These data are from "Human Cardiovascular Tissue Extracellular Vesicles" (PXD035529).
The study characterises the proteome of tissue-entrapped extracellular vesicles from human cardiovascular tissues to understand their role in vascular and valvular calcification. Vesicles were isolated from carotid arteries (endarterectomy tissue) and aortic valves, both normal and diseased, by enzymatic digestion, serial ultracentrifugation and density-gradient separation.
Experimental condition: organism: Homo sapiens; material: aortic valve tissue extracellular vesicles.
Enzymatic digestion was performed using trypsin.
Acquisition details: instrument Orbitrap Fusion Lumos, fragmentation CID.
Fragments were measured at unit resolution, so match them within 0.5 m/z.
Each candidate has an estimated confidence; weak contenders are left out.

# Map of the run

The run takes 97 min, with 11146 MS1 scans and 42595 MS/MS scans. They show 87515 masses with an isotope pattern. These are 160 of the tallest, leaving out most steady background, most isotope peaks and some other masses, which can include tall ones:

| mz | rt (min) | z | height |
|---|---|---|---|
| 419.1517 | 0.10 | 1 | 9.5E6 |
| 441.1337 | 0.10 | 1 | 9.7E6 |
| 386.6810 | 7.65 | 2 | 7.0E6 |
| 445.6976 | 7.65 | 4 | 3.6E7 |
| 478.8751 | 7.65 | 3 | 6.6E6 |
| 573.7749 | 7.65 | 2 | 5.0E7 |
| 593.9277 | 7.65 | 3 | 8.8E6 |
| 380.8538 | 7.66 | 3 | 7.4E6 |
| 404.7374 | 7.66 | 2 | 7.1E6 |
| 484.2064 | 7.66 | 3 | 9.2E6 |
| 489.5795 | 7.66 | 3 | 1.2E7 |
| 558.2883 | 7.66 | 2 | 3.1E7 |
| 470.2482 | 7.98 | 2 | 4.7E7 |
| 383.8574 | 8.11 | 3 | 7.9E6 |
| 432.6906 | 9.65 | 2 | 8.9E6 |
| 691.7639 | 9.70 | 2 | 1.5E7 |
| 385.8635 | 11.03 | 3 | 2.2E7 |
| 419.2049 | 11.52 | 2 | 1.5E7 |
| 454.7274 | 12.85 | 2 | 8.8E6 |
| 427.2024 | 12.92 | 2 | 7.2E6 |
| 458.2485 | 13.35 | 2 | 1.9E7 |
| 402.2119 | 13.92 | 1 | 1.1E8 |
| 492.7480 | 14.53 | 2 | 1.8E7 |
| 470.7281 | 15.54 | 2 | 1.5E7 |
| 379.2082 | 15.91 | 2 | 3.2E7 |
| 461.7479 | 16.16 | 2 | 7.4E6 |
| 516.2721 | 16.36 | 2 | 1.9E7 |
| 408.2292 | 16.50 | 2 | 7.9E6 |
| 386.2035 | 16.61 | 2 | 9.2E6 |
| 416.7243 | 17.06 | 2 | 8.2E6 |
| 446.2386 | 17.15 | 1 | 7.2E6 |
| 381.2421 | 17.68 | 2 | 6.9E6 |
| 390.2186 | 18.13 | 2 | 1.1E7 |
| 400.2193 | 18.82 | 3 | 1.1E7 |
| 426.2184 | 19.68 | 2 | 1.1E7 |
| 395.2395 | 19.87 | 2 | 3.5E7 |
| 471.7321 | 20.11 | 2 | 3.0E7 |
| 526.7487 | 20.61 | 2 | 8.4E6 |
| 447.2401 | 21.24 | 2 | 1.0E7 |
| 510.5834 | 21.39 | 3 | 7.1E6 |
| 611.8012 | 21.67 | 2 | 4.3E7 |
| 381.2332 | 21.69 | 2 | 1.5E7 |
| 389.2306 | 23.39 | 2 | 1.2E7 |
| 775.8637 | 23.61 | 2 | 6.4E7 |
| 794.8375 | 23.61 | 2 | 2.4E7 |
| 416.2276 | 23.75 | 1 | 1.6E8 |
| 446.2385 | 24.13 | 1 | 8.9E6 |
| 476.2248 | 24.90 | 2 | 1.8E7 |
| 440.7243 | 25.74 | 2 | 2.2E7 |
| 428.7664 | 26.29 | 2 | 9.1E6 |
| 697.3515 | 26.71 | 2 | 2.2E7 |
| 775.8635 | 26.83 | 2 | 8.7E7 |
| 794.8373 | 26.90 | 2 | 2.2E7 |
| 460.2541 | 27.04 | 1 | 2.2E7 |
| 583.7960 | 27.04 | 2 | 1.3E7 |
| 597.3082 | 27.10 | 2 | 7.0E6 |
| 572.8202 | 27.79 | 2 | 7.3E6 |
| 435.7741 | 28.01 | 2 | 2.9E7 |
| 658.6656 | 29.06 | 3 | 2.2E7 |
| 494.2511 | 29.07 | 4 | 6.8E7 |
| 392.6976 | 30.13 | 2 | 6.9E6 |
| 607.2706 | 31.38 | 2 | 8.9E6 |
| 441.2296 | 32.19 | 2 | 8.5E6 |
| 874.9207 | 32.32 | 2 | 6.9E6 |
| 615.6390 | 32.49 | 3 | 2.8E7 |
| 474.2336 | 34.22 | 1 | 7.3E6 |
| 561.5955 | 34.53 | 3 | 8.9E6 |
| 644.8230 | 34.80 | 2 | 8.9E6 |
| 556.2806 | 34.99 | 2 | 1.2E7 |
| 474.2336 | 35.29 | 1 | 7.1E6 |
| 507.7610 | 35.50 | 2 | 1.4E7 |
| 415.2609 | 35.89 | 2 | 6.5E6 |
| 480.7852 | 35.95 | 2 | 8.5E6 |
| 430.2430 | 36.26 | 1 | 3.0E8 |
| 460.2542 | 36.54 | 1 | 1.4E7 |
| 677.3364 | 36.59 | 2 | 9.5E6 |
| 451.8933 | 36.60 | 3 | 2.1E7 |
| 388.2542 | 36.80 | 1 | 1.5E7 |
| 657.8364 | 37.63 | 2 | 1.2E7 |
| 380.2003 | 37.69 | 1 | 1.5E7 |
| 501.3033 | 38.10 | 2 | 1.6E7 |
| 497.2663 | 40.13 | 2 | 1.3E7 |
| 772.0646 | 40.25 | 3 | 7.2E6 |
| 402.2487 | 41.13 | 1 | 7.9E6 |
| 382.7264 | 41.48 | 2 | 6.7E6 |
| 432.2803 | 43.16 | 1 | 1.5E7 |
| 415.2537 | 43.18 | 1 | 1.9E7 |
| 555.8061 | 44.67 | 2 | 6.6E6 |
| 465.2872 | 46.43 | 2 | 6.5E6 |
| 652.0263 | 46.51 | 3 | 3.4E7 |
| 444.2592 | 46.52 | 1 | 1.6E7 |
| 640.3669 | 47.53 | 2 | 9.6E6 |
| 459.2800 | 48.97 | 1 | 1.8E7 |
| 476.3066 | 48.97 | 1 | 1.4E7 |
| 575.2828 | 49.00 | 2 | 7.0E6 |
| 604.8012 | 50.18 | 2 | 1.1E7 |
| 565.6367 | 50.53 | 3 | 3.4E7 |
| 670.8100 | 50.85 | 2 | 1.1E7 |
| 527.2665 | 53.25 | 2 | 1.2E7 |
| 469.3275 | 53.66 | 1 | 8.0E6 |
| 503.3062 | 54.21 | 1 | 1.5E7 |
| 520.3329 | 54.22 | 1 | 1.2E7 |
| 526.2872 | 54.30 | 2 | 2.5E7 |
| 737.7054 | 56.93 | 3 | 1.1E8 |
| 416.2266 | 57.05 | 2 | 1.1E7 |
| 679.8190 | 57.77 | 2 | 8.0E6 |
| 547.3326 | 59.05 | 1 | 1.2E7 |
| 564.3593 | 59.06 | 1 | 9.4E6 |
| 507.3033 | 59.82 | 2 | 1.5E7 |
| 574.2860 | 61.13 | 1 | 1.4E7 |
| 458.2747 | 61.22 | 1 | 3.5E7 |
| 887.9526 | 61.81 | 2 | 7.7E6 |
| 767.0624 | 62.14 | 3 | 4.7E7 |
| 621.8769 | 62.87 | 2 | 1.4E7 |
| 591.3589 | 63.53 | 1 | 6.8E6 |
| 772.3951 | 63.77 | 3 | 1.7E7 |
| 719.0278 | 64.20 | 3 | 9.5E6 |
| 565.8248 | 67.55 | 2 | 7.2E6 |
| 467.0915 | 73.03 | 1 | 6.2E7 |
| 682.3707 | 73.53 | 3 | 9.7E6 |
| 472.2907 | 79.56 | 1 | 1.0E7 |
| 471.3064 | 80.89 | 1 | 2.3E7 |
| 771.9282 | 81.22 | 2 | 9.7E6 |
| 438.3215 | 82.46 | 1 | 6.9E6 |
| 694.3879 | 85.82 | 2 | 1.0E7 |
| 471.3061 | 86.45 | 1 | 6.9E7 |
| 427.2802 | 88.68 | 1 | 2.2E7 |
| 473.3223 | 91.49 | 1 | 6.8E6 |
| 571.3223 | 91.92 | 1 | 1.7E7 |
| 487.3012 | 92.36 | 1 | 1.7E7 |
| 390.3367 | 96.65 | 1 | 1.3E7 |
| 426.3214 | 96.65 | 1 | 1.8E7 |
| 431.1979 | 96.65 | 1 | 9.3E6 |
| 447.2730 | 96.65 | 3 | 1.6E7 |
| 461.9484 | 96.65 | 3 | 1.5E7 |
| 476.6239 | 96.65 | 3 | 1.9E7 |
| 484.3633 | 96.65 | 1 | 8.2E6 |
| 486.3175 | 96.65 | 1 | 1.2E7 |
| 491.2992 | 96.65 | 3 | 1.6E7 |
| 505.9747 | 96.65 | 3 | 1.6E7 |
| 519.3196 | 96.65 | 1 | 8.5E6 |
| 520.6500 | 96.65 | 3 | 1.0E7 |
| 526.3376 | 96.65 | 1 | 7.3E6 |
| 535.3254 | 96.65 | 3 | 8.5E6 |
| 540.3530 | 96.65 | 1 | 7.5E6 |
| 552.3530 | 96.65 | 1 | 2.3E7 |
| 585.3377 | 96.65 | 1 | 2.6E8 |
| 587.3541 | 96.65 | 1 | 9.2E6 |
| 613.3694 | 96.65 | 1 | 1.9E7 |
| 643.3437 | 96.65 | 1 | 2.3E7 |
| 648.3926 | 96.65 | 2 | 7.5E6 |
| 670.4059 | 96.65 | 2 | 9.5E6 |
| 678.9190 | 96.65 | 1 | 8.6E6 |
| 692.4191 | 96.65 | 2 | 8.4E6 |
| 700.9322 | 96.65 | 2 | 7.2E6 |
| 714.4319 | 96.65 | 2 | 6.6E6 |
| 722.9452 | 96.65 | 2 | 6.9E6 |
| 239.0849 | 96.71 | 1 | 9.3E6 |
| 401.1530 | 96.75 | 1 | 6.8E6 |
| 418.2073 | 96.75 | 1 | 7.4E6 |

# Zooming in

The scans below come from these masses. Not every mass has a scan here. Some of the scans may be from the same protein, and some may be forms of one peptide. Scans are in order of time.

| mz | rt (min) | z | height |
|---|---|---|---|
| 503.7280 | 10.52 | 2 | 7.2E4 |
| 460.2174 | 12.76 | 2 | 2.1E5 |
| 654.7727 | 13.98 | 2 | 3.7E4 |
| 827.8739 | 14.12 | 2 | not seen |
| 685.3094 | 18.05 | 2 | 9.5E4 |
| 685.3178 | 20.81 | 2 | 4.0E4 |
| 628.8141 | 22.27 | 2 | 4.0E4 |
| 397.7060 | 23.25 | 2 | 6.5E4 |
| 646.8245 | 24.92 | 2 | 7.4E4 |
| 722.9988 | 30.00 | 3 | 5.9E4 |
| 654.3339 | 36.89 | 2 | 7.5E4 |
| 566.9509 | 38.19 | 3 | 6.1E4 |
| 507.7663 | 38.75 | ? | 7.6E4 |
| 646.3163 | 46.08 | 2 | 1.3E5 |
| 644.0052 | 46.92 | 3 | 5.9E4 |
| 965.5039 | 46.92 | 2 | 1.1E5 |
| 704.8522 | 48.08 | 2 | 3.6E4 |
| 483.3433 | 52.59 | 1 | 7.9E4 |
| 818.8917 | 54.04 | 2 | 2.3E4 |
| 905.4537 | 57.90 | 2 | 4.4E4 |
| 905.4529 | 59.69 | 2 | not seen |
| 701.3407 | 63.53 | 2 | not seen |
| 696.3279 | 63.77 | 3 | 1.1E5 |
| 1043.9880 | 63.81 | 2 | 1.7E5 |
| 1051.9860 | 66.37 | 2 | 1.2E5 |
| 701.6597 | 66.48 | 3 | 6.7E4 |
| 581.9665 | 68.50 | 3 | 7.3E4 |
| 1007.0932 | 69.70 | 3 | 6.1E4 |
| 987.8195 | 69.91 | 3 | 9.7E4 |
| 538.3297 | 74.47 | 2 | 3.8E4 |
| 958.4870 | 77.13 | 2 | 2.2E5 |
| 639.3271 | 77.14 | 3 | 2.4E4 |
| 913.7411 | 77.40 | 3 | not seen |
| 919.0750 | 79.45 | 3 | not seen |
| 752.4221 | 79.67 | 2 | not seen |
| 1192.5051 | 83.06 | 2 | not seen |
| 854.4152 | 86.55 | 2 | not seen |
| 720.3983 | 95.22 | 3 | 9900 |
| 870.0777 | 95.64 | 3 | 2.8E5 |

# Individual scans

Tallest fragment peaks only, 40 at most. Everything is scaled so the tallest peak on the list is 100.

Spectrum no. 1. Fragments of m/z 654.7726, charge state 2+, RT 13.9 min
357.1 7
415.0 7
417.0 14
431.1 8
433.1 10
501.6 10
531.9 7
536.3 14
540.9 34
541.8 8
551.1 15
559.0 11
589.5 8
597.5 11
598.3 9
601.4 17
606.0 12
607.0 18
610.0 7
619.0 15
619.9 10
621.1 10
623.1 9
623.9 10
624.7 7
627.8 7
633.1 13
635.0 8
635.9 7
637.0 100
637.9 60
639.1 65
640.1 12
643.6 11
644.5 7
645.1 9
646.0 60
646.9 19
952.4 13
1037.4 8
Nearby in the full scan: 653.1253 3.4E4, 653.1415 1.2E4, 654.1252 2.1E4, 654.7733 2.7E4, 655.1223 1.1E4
Best candidate: DIQEDSGM(diox)EPR
Assignment confidence: 75%
Identified fragments: 357.1 -> b3 | 531.9 -> y9-H2O++ | 540.9 -> y9++ | 597.5 -> y10++ | 601.4 -> b5 | 646.0 -> parent-H2O++ | 952.4 -> y8 | 1037.4 -> b9

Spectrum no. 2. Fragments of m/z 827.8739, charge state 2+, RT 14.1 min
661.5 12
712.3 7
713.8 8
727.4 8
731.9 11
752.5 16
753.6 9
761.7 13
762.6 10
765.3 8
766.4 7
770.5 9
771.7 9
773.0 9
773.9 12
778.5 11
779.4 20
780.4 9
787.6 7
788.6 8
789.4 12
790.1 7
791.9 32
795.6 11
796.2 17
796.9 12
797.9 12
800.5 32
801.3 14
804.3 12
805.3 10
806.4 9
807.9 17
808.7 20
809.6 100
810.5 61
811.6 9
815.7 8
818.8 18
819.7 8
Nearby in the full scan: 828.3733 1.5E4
Best candidate: no peptide assigned

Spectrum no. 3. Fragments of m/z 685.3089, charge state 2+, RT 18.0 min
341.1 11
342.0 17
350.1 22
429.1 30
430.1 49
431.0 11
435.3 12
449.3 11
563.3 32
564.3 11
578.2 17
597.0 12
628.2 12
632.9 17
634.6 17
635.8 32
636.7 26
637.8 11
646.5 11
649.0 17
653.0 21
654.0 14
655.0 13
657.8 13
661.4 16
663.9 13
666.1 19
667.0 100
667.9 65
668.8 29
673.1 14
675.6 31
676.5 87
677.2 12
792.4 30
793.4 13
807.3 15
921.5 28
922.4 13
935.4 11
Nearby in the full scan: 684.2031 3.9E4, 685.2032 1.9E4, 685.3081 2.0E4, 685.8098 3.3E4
Best candidate: ADM(diox)VETQQLM(ox)R
Assignment confidence: 85%
Identified fragments: 350.1 -> b3 | 435.3 -> y3 | 449.3 -> b4 | 563.3 -> y4 | 564.3 -> y4 iso1 | 578.2 -> b5 | 676.5 -> parent-H2O++ | 792.4 -> y6 | 793.4 -> y6 iso1 | 807.3 -> b7 | 921.5 -> y7 | 922.4 -> y7 iso1 | 935.4 -> b8

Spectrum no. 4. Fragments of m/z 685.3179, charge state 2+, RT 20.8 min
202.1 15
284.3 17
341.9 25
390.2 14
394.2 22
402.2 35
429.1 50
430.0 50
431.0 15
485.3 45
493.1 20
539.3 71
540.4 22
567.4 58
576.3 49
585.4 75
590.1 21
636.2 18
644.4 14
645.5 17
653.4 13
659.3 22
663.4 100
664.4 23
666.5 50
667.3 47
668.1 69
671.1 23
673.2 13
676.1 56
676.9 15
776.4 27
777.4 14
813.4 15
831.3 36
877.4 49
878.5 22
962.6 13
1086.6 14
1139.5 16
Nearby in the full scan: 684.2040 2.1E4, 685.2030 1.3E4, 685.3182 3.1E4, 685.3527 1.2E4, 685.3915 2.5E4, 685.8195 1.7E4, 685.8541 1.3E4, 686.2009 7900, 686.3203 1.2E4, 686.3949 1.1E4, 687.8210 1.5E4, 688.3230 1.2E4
Best candidate: TEM(diox)VTISDASQR
Assignment confidence: 85%
Identified fragments: 390.2 -> y3 | 394.2 -> b3 | 493.1 -> b4 | 576.3 -> y5 | 663.4 -> y6 | 664.4 -> y6 iso1 | 676.1 -> parent-H2O++ | 776.4 -> y7 | 777.4 -> y7 iso1 | 877.4 -> y8 | 878.5 -> y8 iso1 | 1139.5 -> y10

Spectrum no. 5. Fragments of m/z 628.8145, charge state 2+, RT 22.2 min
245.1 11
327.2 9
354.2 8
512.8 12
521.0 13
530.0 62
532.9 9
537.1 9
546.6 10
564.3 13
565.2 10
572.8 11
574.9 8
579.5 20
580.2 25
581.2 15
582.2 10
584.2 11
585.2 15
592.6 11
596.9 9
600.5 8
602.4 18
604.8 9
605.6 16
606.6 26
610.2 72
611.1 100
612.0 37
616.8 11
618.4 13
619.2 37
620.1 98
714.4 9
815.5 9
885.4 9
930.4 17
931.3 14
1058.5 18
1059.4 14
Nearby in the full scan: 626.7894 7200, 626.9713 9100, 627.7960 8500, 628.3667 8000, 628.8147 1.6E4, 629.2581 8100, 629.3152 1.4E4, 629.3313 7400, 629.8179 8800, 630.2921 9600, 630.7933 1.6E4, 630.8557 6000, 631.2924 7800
Best candidate: VVQDTYQIM(diox)K
Assignment confidence: 85%
Identified fragments: 327.2 -> b3 | 530.0 -> y8++ | 579.5 -> y9++ | 620.1 -> parent-H2O++ | 714.4 -> y5 | 815.5 -> y6 | 930.4 -> y7 | 1058.5 -> y8 | 1059.4 -> y8 iso1

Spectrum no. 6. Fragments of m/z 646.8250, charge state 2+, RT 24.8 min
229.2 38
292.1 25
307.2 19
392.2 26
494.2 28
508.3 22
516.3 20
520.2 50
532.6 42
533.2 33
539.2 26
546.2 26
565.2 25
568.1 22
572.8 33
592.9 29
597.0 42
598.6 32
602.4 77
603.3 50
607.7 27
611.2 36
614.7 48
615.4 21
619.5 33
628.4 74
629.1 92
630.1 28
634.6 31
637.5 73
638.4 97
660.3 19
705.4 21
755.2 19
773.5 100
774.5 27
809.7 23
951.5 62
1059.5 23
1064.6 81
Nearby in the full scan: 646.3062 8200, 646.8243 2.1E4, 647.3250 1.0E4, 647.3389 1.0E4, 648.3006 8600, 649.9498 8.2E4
Best candidate: VEM(diox)QPTELVSK
Assignment confidence: 90%
Identified fragments: 229.2 -> b2 | 392.2 -> b3 | 520.2 -> b4 | 533.2 -> y9++ | 637.5 -> parent-H2O++ | 773.5 -> y7 | 774.5 -> y7 iso1 | 1059.5 -> b9 | 1064.6 -> y9

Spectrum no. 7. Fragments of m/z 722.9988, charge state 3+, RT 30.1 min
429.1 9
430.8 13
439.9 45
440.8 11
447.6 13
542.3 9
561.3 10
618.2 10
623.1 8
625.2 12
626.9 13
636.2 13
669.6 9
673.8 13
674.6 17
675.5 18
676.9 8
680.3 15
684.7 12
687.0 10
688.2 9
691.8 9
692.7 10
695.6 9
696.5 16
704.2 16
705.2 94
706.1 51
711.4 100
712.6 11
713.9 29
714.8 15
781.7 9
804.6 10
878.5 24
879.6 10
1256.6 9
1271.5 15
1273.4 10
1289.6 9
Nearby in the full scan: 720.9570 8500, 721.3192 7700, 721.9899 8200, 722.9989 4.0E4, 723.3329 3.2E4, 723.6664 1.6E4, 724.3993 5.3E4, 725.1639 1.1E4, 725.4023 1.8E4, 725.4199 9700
Best candidate: EGPYIGHVM(diox)EGSPTGTTVM(ox)R
Assignment confidence: 35%
Identified fragments: 429.1 -> b4-H2O | 439.9 -> y8++ | 542.3 -> b5-H2O | 680.3 -> y6 | 804.6 -> y15++ | 878.5 -> y8 | 879.6 -> y8 iso1 | 1271.5 -> b12-H2O | 1289.6 -> b12

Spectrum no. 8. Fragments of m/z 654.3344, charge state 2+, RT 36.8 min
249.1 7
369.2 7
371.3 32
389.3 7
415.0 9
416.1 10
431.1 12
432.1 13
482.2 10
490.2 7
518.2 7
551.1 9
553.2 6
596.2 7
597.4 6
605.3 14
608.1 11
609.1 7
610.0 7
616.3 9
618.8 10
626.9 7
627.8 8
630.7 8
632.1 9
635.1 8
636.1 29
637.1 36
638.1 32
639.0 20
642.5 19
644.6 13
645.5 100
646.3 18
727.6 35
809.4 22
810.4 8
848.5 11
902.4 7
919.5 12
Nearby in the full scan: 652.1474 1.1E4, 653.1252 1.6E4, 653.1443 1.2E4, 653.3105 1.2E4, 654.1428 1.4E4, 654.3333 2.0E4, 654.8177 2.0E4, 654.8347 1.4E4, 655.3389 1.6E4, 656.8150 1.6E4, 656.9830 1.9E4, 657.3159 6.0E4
Best candidate: QQEIYQELTR
Assignment confidence: 90%
Identified fragments: 369.2 -> b3-NH3 | 371.3 -> y3-H2O | 389.3 -> y3 | 482.2 -> b4-NH3 | 518.2 -> y4 | 645.5 -> parent-H2O++ | 809.4 -> y6 | 810.4 -> y6 iso1 | 902.4 -> b7-NH3 | 919.5 -> b7

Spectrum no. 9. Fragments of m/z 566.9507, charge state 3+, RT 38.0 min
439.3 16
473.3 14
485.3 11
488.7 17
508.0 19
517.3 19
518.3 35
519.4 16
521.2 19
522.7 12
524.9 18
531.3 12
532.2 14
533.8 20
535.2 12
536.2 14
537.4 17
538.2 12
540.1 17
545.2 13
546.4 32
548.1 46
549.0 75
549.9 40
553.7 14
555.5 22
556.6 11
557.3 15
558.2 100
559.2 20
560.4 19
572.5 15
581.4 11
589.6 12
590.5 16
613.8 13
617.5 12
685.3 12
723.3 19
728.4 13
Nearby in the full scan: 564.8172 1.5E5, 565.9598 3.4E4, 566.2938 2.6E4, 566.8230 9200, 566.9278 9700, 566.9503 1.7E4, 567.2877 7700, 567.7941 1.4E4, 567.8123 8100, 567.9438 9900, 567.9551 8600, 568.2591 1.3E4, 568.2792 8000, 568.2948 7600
Best candidate: TPHAEDM(diox)AELVIVGGK
Assignment confidence: 40%
Identified fragments: 473.3 -> y5 | 508.0 -> b9++ | 524.9 -> y10++ | 536.2 -> b5 | 572.5 -> y6 | 613.8 -> b11++

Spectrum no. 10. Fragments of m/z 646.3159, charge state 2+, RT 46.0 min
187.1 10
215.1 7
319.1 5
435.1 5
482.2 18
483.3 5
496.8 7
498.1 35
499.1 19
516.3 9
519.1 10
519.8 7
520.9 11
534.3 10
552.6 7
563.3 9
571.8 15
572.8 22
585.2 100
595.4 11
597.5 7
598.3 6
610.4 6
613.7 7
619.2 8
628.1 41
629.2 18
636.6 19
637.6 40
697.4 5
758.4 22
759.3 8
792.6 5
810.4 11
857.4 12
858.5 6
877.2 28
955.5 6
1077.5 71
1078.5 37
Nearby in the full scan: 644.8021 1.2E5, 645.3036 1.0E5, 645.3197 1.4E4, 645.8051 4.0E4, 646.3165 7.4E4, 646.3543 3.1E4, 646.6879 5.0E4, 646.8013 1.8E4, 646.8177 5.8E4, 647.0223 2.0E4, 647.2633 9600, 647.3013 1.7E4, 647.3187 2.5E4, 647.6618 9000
Best candidate: TLGM(diox)VYIYDGK
Assignment confidence: 85%
Identified fragments: 187.1 -> a2 or y2-NH3 | 215.1 -> b2 | 319.1 -> y3 | 435.1 -> b4 | 482.2 -> y4 | 483.3 -> y4 iso1 | 516.3 -> b5-H2O | 534.3 -> b5 | 595.4 -> y5 | 637.6 -> parent-H2O++ | 697.4 -> b6 | 758.4 -> y6 | 759.3 -> y6 iso1 | 810.4 -> b7 | 857.4 -> y7 | 858.5 -> y7 iso1 | 955.5 -> b8-H2O | 1077.5 -> y9 | 1078.5 -> y9 iso1

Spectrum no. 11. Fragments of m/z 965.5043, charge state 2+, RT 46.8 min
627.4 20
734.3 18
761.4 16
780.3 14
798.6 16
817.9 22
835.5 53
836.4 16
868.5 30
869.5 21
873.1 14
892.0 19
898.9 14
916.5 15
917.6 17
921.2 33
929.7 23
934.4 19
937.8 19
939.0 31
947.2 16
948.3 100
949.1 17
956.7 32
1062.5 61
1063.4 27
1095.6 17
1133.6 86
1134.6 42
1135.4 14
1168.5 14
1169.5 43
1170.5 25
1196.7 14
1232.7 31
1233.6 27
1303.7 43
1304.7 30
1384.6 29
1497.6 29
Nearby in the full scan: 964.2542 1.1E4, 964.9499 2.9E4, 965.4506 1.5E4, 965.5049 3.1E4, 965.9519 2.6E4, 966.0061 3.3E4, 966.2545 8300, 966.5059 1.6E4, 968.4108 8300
Best candidate: VQNATLAVANITNADSATR
Assignment confidence: 90%
Identified fragments: 627.4 -> b6 | 734.3 -> y7 | 780.3 -> b8-NH3 | 835.5 -> y8 | 836.4 -> y8 iso1 | 868.5 -> b9 | 869.5 -> b9 iso1 | 948.3 -> y9 | 956.7 -> parent-H2O++ | 1062.5 -> y10 | 1063.4 -> y10 iso1 | 1095.6 -> b11 | 1133.6 -> y11 | 1134.6 -> y11 iso1 | 1196.7 -> b12 | 1232.7 -> y12 | 1233.6 -> y12 iso1 | 1303.7 -> y13 | 1304.7 -> y13 iso1

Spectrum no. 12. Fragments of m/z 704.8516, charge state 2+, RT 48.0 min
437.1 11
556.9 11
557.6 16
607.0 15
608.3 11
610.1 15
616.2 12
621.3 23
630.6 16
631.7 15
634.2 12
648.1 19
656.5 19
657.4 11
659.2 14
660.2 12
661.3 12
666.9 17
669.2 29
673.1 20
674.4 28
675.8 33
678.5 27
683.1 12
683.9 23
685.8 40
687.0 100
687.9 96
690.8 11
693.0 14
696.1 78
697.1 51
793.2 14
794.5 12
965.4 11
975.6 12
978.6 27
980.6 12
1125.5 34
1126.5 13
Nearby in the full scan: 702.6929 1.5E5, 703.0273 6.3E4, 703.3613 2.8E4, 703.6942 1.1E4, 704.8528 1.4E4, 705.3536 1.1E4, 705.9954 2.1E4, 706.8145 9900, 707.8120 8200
Best candidate: IGIFGQDEDVTSK
Assignment confidence: 99%
Identified fragments: 678.5 -> y6 | 696.1 -> parent-H2O++ | 793.2 -> y7 | 975.6 -> b9 | 978.6 -> y9 | 1125.5 -> y10 | 1126.5 -> y10 iso1

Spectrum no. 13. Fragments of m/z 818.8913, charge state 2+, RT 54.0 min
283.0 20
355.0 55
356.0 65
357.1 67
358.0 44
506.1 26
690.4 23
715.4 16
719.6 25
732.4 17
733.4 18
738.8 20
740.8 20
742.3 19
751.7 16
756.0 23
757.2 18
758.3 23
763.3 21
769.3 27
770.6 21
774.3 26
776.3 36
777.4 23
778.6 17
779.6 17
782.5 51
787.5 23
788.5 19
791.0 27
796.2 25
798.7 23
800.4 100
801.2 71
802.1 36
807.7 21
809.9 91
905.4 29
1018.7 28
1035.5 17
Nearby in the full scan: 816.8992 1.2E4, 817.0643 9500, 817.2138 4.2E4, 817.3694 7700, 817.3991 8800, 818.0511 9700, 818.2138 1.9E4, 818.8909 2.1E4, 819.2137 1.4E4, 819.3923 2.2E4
Best candidate: LDNLM(diox)LELDGTENK
Assignment confidence: 40%
Identified fragments: 715.4 -> b6-NH3 | 732.4 -> b6 | 758.3 -> y7-H2O | 776.3 -> y7 | 777.4 -> y7 iso1 | 809.9 -> parent-H2O++ | 905.4 -> y8 | 1018.7 -> y9

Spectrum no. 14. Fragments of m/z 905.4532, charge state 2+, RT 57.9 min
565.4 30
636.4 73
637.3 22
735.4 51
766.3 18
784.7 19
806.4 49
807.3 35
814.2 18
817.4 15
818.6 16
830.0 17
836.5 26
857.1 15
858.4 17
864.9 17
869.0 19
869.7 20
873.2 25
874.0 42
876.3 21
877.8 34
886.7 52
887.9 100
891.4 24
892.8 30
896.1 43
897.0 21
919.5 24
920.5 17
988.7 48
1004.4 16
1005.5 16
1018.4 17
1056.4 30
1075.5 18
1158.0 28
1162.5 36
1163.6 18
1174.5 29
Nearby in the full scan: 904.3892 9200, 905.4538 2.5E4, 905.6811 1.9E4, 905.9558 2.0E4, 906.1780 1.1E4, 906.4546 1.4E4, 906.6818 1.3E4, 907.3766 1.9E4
Best candidate: LEEM(diox)INELAVAM(ox)TAVK
Assignment confidence: 35%
Identified fragments: 565.4 -> y5 | 636.4 -> y6 | 637.3 -> y6 iso1 | 735.4 -> y7 | 806.4 -> y8 | 891.4 -> b7 | 896.1 -> parent-H2O++ | 919.5 -> y9 | 920.5 -> y9 iso1 | 1004.4 -> b8 | 1075.5 -> b9 | 1162.5 -> y11 | 1163.6 -> y11 iso1 | 1174.5 -> b10

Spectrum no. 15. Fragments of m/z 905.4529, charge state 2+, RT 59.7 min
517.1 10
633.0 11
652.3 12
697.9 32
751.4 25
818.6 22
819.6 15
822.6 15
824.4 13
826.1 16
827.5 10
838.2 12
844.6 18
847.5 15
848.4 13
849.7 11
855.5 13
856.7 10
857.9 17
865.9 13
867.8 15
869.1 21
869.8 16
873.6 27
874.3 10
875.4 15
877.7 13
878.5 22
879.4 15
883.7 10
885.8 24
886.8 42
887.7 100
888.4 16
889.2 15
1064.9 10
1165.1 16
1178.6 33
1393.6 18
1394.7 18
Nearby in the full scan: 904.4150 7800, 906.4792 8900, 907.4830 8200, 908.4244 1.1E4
Best candidate: LEEM(ox)INELAVAM(diox)TAVK
Assignment confidence: 35%
Identified fragments: 652.3 -> y6 | 751.4 -> y7 | 822.6 -> y8 | 847.5 -> a7 | 875.4 -> b7 | 1178.6 -> y11

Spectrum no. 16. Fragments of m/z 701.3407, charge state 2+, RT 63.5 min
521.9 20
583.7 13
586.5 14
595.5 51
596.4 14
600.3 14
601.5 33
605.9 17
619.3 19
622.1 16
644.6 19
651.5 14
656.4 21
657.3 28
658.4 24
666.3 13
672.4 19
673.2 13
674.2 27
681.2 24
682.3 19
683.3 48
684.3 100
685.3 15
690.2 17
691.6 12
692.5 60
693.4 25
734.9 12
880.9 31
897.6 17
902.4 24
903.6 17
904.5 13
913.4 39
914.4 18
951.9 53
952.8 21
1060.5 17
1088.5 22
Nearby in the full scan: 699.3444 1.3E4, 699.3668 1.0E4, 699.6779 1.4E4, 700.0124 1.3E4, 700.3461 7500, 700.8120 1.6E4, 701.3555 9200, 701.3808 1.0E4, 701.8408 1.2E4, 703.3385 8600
Best candidate: SLLWTETFM(diox)NK
Assignment confidence: 40%
Identified fragments: 601.5 -> b5 or y9++ | 672.4 -> y5 | 692.5 -> parent-H2O++ | 902.4 -> y7 | 903.6 -> y7 iso1 | 1088.5 -> y8

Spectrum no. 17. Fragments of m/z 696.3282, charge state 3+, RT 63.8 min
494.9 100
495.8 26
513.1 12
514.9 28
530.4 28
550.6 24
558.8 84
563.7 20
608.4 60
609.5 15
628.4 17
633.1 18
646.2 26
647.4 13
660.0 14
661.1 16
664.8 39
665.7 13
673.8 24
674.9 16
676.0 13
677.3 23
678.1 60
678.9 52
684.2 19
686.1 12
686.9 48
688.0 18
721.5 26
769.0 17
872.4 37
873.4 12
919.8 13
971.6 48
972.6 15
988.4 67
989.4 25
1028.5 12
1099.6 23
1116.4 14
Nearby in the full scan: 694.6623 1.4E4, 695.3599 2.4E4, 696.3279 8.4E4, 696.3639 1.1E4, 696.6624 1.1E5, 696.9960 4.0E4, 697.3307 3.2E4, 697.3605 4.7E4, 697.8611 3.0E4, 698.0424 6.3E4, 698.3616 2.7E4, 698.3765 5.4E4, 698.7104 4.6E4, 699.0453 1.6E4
Best candidate: DSNTDILLVGAPM(ox)YM(ox)GTEK
Assignment confidence: 90%
Identified fragments: 494.9 -> y8++ | 514.9 -> b10++ | 530.4 -> y9++ | 550.6 -> b11++ | 558.8 -> y10++ | 608.4 -> y11++ | 646.2 -> b6 | 664.8 -> y12++ | 721.5 -> y13++ | 769.0 -> y14-H2O++ | 872.4 -> b8 | 873.4 -> b8 iso1 | 988.4 -> y8 | 989.4 -> y8 iso1 | 1028.5 -> b10 | 1099.6 -> b11 | 1116.4 -> y10

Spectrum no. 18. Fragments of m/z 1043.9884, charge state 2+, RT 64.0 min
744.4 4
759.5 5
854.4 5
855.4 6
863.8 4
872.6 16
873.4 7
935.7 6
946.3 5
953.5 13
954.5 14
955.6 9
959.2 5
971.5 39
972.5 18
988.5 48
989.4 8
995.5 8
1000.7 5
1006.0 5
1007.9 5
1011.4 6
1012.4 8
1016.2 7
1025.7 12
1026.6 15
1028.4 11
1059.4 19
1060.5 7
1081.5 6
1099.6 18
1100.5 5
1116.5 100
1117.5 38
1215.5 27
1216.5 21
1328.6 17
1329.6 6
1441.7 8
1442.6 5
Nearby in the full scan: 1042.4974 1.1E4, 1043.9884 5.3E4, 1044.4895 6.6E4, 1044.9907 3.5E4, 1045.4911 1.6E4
Same neutral mass as scan 17, at another charge and at about the same time. The peaks in common include that scan's b8, b10, b11, y8 and y10.
Best candidate: DSNTDILLVGAPM(ox)YM(ox)GTEK
Assignment confidence: 90%
Identified fragments: 744.4 -> y6 | 759.5 -> b7 | 854.4 -> b8-H2O | 855.4 -> b8-NH3 | 872.6 -> b8 | 953.5 -> b9-H2O | 954.5 -> b9-NH3 | 955.6 -> b9-NH3 iso1 | 971.5 -> b9 | 972.5 -> b9 iso1 | 988.5 -> y8 | 989.4 -> y8 iso1 | 1011.4 -> b10-NH3 | 1028.4 -> b10 | 1059.4 -> y9 | 1060.5 -> y9 iso1 | 1081.5 -> b11-H2O | 1099.6 -> b11 | 1100.5 -> b11 iso1 | 1116.5 -> y10 | 1117.5 -> y10 iso1 | 1215.5 -> y11 | 1216.5 -> y11 iso1 | 1328.6 -> y12 | 1329.6 -> y12 iso1 | 1441.7 -> y13 | 1442.6 -> y13 iso1

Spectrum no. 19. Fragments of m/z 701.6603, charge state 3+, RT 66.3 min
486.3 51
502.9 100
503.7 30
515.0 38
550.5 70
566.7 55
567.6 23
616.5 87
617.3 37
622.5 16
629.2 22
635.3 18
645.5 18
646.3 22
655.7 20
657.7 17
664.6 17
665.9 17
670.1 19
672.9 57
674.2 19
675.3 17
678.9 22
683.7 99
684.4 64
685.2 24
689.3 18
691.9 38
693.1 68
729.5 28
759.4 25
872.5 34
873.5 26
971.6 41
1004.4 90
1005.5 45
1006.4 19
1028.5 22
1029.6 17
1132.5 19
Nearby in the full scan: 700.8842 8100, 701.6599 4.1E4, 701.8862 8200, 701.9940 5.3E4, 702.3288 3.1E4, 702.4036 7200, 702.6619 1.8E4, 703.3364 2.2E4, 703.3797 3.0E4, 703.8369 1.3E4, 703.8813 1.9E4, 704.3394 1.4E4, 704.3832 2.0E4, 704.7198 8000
Best candidate: DSNTDILLVGAPM(ox)YM(diox)GTEK
Assignment confidence: 35%
Identified fragments: 486.3 -> b9++ | 502.9 -> y8++ | 515.0 -> b10++ | 550.5 -> b11++ | 566.7 -> y10++ | 616.5 -> y11++ | 629.2 -> b6-NH3 | 646.3 -> b6 | 729.5 -> y13++ | 759.4 -> b7 | 872.5 -> b8 | 971.6 -> b9 | 1004.4 -> y8 | 1005.5 -> y8 iso1 | 1028.5 -> b10 | 1029.6 -> b10 iso1 | 1132.5 -> y10

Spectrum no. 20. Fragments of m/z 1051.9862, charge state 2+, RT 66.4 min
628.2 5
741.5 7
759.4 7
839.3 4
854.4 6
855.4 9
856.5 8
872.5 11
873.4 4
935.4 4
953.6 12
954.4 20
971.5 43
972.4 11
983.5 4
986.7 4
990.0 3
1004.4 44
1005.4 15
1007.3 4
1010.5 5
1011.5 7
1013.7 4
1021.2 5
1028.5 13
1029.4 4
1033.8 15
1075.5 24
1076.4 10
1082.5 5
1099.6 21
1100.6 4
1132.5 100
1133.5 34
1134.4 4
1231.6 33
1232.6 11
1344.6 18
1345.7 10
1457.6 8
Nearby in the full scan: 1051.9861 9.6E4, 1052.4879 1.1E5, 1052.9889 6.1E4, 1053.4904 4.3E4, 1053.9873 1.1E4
Best candidate: DSNTDILLVGAPM(ox)YM(diox)GTEK
Assignment confidence: 35%
Identified fragments: 628.2 -> b6-H2O | 741.5 -> b7-H2O | 759.4 -> b7 | 854.4 -> b8-H2O | 855.4 -> b8-NH3 | 872.5 -> b8 | 873.4 -> b8 iso1 | 953.6 -> b9-H2O | 954.4 -> b9-NH3 | 971.5 -> b9 | 972.4 -> b9 iso1 | 1004.4 -> y8 | 1005.4 -> y8 iso1 | 1010.5 -> b10-H2O | 1011.5 -> b10-NH3 | 1028.5 -> b10 | 1029.4 -> b10 iso1 | 1075.5 -> y9 | 1076.4 -> y9 iso1 | 1082.5 -> b11-NH3 | 1099.6 -> b11 | 1100.6 -> b11 iso1 | 1132.5 -> y10 | 1133.5 -> y10 iso1 | 1231.6 -> y11 | 1232.6 -> y11 iso1 | 1344.6 -> y12 | 1345.7 -> y12 iso1 | 1457.6 -> y13

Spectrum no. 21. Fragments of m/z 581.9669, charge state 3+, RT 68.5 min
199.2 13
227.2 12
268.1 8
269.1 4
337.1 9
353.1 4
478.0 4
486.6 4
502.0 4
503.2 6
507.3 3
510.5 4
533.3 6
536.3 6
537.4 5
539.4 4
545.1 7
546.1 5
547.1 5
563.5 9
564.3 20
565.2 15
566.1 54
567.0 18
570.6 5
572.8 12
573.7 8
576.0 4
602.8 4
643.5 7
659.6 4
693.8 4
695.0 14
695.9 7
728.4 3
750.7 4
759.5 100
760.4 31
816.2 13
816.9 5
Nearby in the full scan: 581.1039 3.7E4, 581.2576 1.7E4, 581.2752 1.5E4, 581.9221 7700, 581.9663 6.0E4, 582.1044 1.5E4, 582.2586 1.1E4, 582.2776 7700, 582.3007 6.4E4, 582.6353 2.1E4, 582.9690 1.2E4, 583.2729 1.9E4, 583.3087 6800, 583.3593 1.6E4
Best candidate: LLEALDEM(diox)LTHDIAK
Assignment confidence: 35%
Identified fragments: 199.2 -> a2 | 227.2 -> b2 | 602.8 -> y10++ | 659.6 -> y11++ | 695.0 -> y12++ | 759.5 -> y13++ | 816.2 -> y14++

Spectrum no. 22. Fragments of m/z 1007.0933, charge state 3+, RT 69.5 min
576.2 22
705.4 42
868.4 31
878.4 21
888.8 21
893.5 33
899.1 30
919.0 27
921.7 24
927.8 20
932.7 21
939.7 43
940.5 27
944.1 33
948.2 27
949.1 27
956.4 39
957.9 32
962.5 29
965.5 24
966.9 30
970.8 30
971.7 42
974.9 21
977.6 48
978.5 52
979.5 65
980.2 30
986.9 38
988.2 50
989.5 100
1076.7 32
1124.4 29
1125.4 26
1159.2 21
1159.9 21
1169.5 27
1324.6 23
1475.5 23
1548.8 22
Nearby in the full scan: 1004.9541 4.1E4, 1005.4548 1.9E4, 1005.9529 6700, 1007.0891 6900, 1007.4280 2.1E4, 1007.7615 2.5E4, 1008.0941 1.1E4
Best candidate: NSM(ox)TFSGPVEDM(ox)FGYTVQQYENEEGK
Assignment confidence: 90%
Identified fragments: 576.2 -> y5 | 705.4 -> y6 | 868.4 -> y7 | 899.1 -> b16++ | 939.7 -> b17-H2O++ | 977.6 -> y16++ | 1076.7 -> b19++ | 1124.4 -> y9 | 1125.4 -> y9 iso1 | 1324.6 -> y11 | 1475.5 -> b13

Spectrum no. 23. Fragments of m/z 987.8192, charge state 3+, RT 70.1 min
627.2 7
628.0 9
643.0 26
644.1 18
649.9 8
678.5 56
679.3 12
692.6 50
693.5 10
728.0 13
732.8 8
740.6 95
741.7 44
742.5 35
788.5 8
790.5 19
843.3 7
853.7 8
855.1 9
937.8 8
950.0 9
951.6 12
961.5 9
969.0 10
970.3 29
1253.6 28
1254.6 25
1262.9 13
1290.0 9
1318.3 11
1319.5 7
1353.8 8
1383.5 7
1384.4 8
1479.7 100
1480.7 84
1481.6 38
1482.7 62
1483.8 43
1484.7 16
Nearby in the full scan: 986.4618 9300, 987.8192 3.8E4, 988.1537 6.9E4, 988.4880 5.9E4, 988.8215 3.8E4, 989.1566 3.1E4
Best candidate: AALAGGTTM(diox)IIDHVVPEPESSLTEAYEK
Assignment confidence: 30%
Identified fragments: 627.2 -> y11++ | 643.0 -> b13++ | 692.6 -> b14++ | 732.8 -> b15-H2O++ | 740.6 -> y6 or y13++ | 788.5 -> b9-H2O | 853.7 -> y7 | 855.1 -> b17++ | 1253.6 -> y11 | 1254.6 -> y11 iso1 | 1290.0 -> y23++ | 1318.3 -> y24++ | 1353.8 -> y25++ | 1383.5 -> b14 | 1384.4 -> b14 iso1 | 1479.7 -> y13 | 1480.7 -> y13 iso1 | 1482.7 -> b15 | 1483.8 -> b15 iso1

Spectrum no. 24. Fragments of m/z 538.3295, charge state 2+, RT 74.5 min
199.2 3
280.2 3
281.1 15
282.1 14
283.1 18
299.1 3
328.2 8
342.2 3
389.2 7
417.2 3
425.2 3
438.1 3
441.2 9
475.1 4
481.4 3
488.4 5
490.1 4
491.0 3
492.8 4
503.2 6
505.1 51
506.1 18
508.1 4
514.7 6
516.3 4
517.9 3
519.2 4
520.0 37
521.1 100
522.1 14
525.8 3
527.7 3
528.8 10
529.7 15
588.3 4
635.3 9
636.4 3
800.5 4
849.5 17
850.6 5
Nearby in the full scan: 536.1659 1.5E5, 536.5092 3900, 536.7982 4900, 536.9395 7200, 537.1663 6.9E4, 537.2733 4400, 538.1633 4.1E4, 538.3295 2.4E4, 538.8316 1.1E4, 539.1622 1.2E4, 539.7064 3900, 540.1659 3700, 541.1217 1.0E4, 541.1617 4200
Best candidate: LLDVFVLTR
Assignment confidence: 90%
Identified fragments: 199.2 -> a2 | 342.2 -> b3 | 389.2 -> y3 | 425.2 -> y7++ | 441.2 -> b4 | 488.4 -> y4 | 588.3 -> b5 | 635.3 -> y5 | 636.4 -> y5 iso1 | 800.5 -> b7 | 849.5 -> y7 | 850.6 -> y7 iso1

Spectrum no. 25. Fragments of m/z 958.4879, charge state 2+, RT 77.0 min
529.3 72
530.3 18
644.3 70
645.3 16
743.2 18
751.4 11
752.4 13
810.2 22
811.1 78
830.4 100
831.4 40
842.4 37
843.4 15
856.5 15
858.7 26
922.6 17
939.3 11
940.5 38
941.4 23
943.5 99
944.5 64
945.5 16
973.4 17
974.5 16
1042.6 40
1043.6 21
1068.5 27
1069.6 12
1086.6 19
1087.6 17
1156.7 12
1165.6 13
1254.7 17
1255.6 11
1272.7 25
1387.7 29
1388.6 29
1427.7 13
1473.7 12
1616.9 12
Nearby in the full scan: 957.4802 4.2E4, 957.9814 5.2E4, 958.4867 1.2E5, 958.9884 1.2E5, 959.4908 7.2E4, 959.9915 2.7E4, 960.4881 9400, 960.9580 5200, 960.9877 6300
Best candidate: ISVGSDSDLVIWDPDAVK
Assignment confidence: 90%
Identified fragments: 529.3 -> y5 | 530.3 -> y5 iso1 | 644.3 -> y6 | 645.3 -> y6 iso1 | 743.2 -> b8-H2O | 830.4 -> y7 | 831.4 -> y7 iso1 | 858.7 -> y16++ | 943.5 -> y8 | 944.5 -> y8 iso1 | 973.4 -> b10 | 1042.6 -> y9 | 1043.6 -> y9 iso1 | 1068.5 -> b11-H2O | 1069.6 -> b11-H2O iso1 | 1086.6 -> b11 | 1254.7 -> b12-H2O | 1255.6 -> b12-H2O iso1 | 1272.7 -> b12 | 1387.7 -> b13 | 1388.6 -> b13 iso1 | 1616.9 -> y15

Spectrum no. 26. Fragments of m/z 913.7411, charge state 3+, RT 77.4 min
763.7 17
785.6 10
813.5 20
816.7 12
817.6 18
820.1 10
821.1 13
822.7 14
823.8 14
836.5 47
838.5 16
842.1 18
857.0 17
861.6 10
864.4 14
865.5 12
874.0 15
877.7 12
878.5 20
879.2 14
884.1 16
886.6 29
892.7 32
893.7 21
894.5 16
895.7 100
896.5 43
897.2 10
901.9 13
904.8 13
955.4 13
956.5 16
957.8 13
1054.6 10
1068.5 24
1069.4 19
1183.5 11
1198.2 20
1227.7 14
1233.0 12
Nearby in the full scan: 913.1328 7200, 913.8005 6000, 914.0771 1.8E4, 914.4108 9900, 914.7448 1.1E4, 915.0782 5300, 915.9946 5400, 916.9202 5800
Best candidate: LSSDEM(ox)YLLDSGGQYWDGTTDITR
Assignment confidence: 90%
Identified fragments: 836.5 -> y15++ | 838.5 -> b15++ | 878.5 -> y8 | 892.7 -> y16++ | 955.4 -> b8 | 1068.5 -> b9 | 1069.4 -> b9 iso1 | 1183.5 -> b10 | 1227.7 -> y10

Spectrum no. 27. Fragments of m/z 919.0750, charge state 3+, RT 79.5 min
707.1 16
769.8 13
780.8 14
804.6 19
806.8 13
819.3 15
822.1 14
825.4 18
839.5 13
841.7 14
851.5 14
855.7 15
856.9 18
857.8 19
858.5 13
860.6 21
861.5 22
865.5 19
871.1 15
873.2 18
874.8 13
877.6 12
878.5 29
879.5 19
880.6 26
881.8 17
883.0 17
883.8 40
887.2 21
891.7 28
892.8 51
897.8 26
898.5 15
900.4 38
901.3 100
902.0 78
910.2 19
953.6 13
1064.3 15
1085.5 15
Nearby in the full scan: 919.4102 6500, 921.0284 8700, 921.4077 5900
Best candidate: LSSDEM(diox)YLLDSGGQYWDGTTDITR
Assignment confidence: 35%
Identified fragments: 707.1 -> y12++ | 878.5 -> y8 | 879.5 -> y8 iso1 | 892.8 -> y16++ | 1064.3 -> y9

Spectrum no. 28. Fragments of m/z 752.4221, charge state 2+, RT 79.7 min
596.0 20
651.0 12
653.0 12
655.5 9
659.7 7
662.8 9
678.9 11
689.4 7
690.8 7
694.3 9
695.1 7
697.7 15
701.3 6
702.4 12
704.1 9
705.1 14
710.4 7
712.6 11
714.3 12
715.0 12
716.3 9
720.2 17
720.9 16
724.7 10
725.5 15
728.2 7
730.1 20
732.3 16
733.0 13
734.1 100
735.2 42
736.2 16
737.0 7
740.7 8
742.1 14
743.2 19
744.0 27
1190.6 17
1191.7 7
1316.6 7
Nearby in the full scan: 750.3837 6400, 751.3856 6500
Best candidate: unknown

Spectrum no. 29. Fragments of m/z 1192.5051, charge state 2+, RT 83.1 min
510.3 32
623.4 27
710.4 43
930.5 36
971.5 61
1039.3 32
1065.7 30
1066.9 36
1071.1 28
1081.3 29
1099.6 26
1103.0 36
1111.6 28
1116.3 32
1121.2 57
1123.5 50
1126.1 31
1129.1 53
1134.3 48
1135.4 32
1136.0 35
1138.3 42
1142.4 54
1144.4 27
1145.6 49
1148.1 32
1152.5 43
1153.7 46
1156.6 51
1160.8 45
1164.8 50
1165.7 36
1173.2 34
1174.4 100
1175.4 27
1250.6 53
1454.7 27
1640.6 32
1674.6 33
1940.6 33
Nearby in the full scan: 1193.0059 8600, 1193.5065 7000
Best candidate: SQDIDADGQGFC(triox)QGGFSIDFTK
Assignment confidence: 40%
Identified fragments: 510.3 -> y4 | 623.4 -> y5 | 710.4 -> y6 | 930.5 -> b9 | 971.5 -> y9 | 1081.3 -> y10-H2O | 1099.6 -> y10 | 1134.3 -> b11 | 1135.4 -> b11 iso1 | 1250.6 -> y11 | 1454.7 -> y13 | 1674.6 -> b16 | 1940.6 -> y18

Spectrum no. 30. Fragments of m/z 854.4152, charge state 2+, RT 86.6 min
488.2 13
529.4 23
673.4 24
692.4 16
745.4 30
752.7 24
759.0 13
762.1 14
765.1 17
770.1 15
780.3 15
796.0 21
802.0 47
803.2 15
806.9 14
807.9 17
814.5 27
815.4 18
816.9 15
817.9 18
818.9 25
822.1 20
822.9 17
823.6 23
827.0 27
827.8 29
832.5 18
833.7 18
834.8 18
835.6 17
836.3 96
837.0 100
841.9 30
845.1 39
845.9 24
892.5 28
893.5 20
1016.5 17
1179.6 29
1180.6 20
Best candidate: DFPGAAGEISAYGPGLVS
Assignment confidence: 60%
Identified fragments: 488.2 -> b5 | 529.4 -> y6 | 692.4 -> y7 | 745.4 -> b8 | 832.5 -> y9-H2O | 845.1 -> parent-H2O++ | 1016.5 -> b11 | 1179.6 -> b12 | 1180.6 -> b12 iso1

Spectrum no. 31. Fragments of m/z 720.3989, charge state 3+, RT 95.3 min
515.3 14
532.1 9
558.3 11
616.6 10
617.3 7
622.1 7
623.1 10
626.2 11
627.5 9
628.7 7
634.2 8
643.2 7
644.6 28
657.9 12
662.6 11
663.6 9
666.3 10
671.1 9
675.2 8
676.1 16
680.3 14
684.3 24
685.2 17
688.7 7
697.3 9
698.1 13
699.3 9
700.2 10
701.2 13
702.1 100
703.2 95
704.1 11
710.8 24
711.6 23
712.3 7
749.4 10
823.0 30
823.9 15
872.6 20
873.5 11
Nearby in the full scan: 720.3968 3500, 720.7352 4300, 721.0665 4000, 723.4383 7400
Best candidate: NSTIVFPLPIDM(diox)LQGIIGAK
Assignment confidence: 35%
Identified fragments: 515.3 -> b5 | 558.3 -> y6 | 644.6 -> y12++ | 701.2 -> y13++ | 749.4 -> y14++ | 823.0 -> y15++ | 872.6 -> b8 or y16++

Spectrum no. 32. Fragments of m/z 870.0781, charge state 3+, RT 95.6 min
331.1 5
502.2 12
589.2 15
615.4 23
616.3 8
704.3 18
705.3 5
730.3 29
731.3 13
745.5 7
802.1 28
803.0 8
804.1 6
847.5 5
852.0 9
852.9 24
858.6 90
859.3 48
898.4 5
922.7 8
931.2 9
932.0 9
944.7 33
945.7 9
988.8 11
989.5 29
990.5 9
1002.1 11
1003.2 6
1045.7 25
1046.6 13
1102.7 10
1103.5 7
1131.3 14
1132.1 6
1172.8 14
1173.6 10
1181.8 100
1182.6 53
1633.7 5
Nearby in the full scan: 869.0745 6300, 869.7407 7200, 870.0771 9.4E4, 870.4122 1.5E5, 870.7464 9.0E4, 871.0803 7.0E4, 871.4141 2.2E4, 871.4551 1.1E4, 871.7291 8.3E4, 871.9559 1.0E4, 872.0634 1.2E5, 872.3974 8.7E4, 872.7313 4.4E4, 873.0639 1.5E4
Best candidate: MDEQEALNSIMN(deam)DLVALQM(ox)NRR
Assignment confidence: 35%
Competing matches: MDEQEALN(deam)SIMNDLVALQM(ox)NRR - 15%; SKEQMQAELKM(ox)DYESYLELEK - 5%
Identified fragments under the best match: 331.1 -> y2 | 502.2 -> y8++ | 704.3 -> b6 | 705.3 -> b6 iso1 | 730.3 -> y12-H2O++ | 852.9 -> b15++ | 931.2 -> b8 | 944.7 -> b17++ | 988.8 -> y17++ | 1131.3 -> b10 | 1132.1 -> b10 iso1 | 1172.8 -> y20-H2O++ or y20-NH3++ | 1181.8 -> y20++

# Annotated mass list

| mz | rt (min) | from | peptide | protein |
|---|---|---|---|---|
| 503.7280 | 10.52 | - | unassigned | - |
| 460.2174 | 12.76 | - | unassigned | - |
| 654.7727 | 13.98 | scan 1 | DIQEDSGM(diox)EPR (uncertain) | ZMPSTE24, if the peptide is right |
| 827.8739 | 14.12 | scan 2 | unassigned | - |
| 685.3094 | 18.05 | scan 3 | ADM(diox)VETQQLM(ox)R | EHD2 |
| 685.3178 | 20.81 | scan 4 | TEM(diox)VTISDASQR | EPB41L2 |
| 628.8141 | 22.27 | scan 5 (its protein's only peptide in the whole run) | VVQDTYQIM(diox)K | HGS (rests on one peptide) |
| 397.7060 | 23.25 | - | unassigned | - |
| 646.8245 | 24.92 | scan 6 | VEM(diox)QPTELVSK | EPB41L2 |
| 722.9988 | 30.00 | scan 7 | EGPYIGHVM(diox)EGSPTGTTVM(ox)R (only a guess) | CDH13, if the peptide is right |
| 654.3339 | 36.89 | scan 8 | QQEIYQELTR | CD209 |
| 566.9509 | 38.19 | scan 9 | TPHAEDM(diox)AELVIVGGK (only a guess) | CDH13, if the peptide is right |
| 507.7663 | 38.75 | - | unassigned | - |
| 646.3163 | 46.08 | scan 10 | TLGM(diox)VYIYDGK | ITGAV |
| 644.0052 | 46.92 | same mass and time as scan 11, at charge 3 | VQNATLAVANITNADSATR | STOM |
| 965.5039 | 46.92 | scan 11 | VQNATLAVANITNADSATR | STOM |
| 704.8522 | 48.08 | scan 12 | IGIFGQDEDVTSK | ATP2A2 |
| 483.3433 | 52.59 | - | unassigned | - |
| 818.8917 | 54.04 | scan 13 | LDNLM(diox)LELDGTENK (only a guess) | ENO2, if the peptide is right |
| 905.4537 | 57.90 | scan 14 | LEEM(diox)INELAVAM(ox)TAVK (only a guess) | TMED2, if the peptide is right |
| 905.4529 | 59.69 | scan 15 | LEEM(ox)INELAVAM(diox)TAVK (only a guess) | TMED2, if the peptide is right |
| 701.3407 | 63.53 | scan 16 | SLLWTETFM(diox)NK (only a guess) | ITGAV, if the peptide is right |
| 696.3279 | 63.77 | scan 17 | DSNTDILLVGAPM(ox)YM(ox)GTEK | ITGA1 |
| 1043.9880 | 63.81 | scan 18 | DSNTDILLVGAPM(ox)YM(ox)GTEK | ITGA1 |
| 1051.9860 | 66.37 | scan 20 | DSNTDILLVGAPM(ox)YM(diox)GTEK (only a guess) | ITGA1, if the peptide is right |
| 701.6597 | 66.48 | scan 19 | DSNTDILLVGAPM(ox)YM(diox)GTEK (only a guess) | ITGA1, if the peptide is right |
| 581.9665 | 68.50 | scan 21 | LLEALDEM(diox)LTHDIAK (only a guess) | EHD2, if the peptide is right |
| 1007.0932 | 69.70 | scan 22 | NSM(ox)TFSGPVEDM(ox)FGYTVQQYENEEGK | ITGA1 |
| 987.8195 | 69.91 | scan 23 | AALAGGTTM(diox)IIDHVVPEPESSLTEAYEK (only a guess) | DPYSL3, if the peptide is right |
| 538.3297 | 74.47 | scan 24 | LLDVFVLTR | SUN2 |
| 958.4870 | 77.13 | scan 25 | ISVGSDSDLVIWDPDAVK | DPYSL3 |
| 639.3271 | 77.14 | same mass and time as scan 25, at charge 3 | ISVGSDSDLVIWDPDAVK | DPYSL3 |
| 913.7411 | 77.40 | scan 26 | LSSDEM(ox)YLLDSGGQYWDGTTDITR | XPNPEP2 |
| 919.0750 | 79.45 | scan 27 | LSSDEM(diox)YLLDSGGQYWDGTTDITR (only a guess) | XPNPEP2, if the peptide is right |
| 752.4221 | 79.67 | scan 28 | unassigned | - |
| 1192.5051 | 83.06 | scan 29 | SQDIDADGQGFC(triox)QGGFSIDFTK (only a guess) | ITGAV, if the peptide is right |
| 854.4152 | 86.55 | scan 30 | DFPGAAGEISAYGPGLVS (uncertain) | EPB41L2, if the peptide is right |
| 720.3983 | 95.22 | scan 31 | NSTIVFPLPIDM(diox)LQGIIGAK (only a guess) | STOM, if the peptide is right |
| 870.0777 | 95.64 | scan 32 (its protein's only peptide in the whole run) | MDEQEALNSIMN(deam)DLVALQM(ox)NRR (only a guess) | MAP3K3, if the peptide is right (rests on one peptide) |

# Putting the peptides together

- Scans 4 and 6: 2 peptides of Band 4.1-like protein 2 (EPB41L2, O43491). These scans cover residues 161-171 and 875-886 of its 1005 residues. Scan 30 may belong here too.
- Scans 17, 18 and 22: 2 peptides of Integrin alpha-1 (ITGA1, P56199). These scans cover residues 35-60 and 502-520 of its 1179 residues. Scans 19 and 20 may belong here too.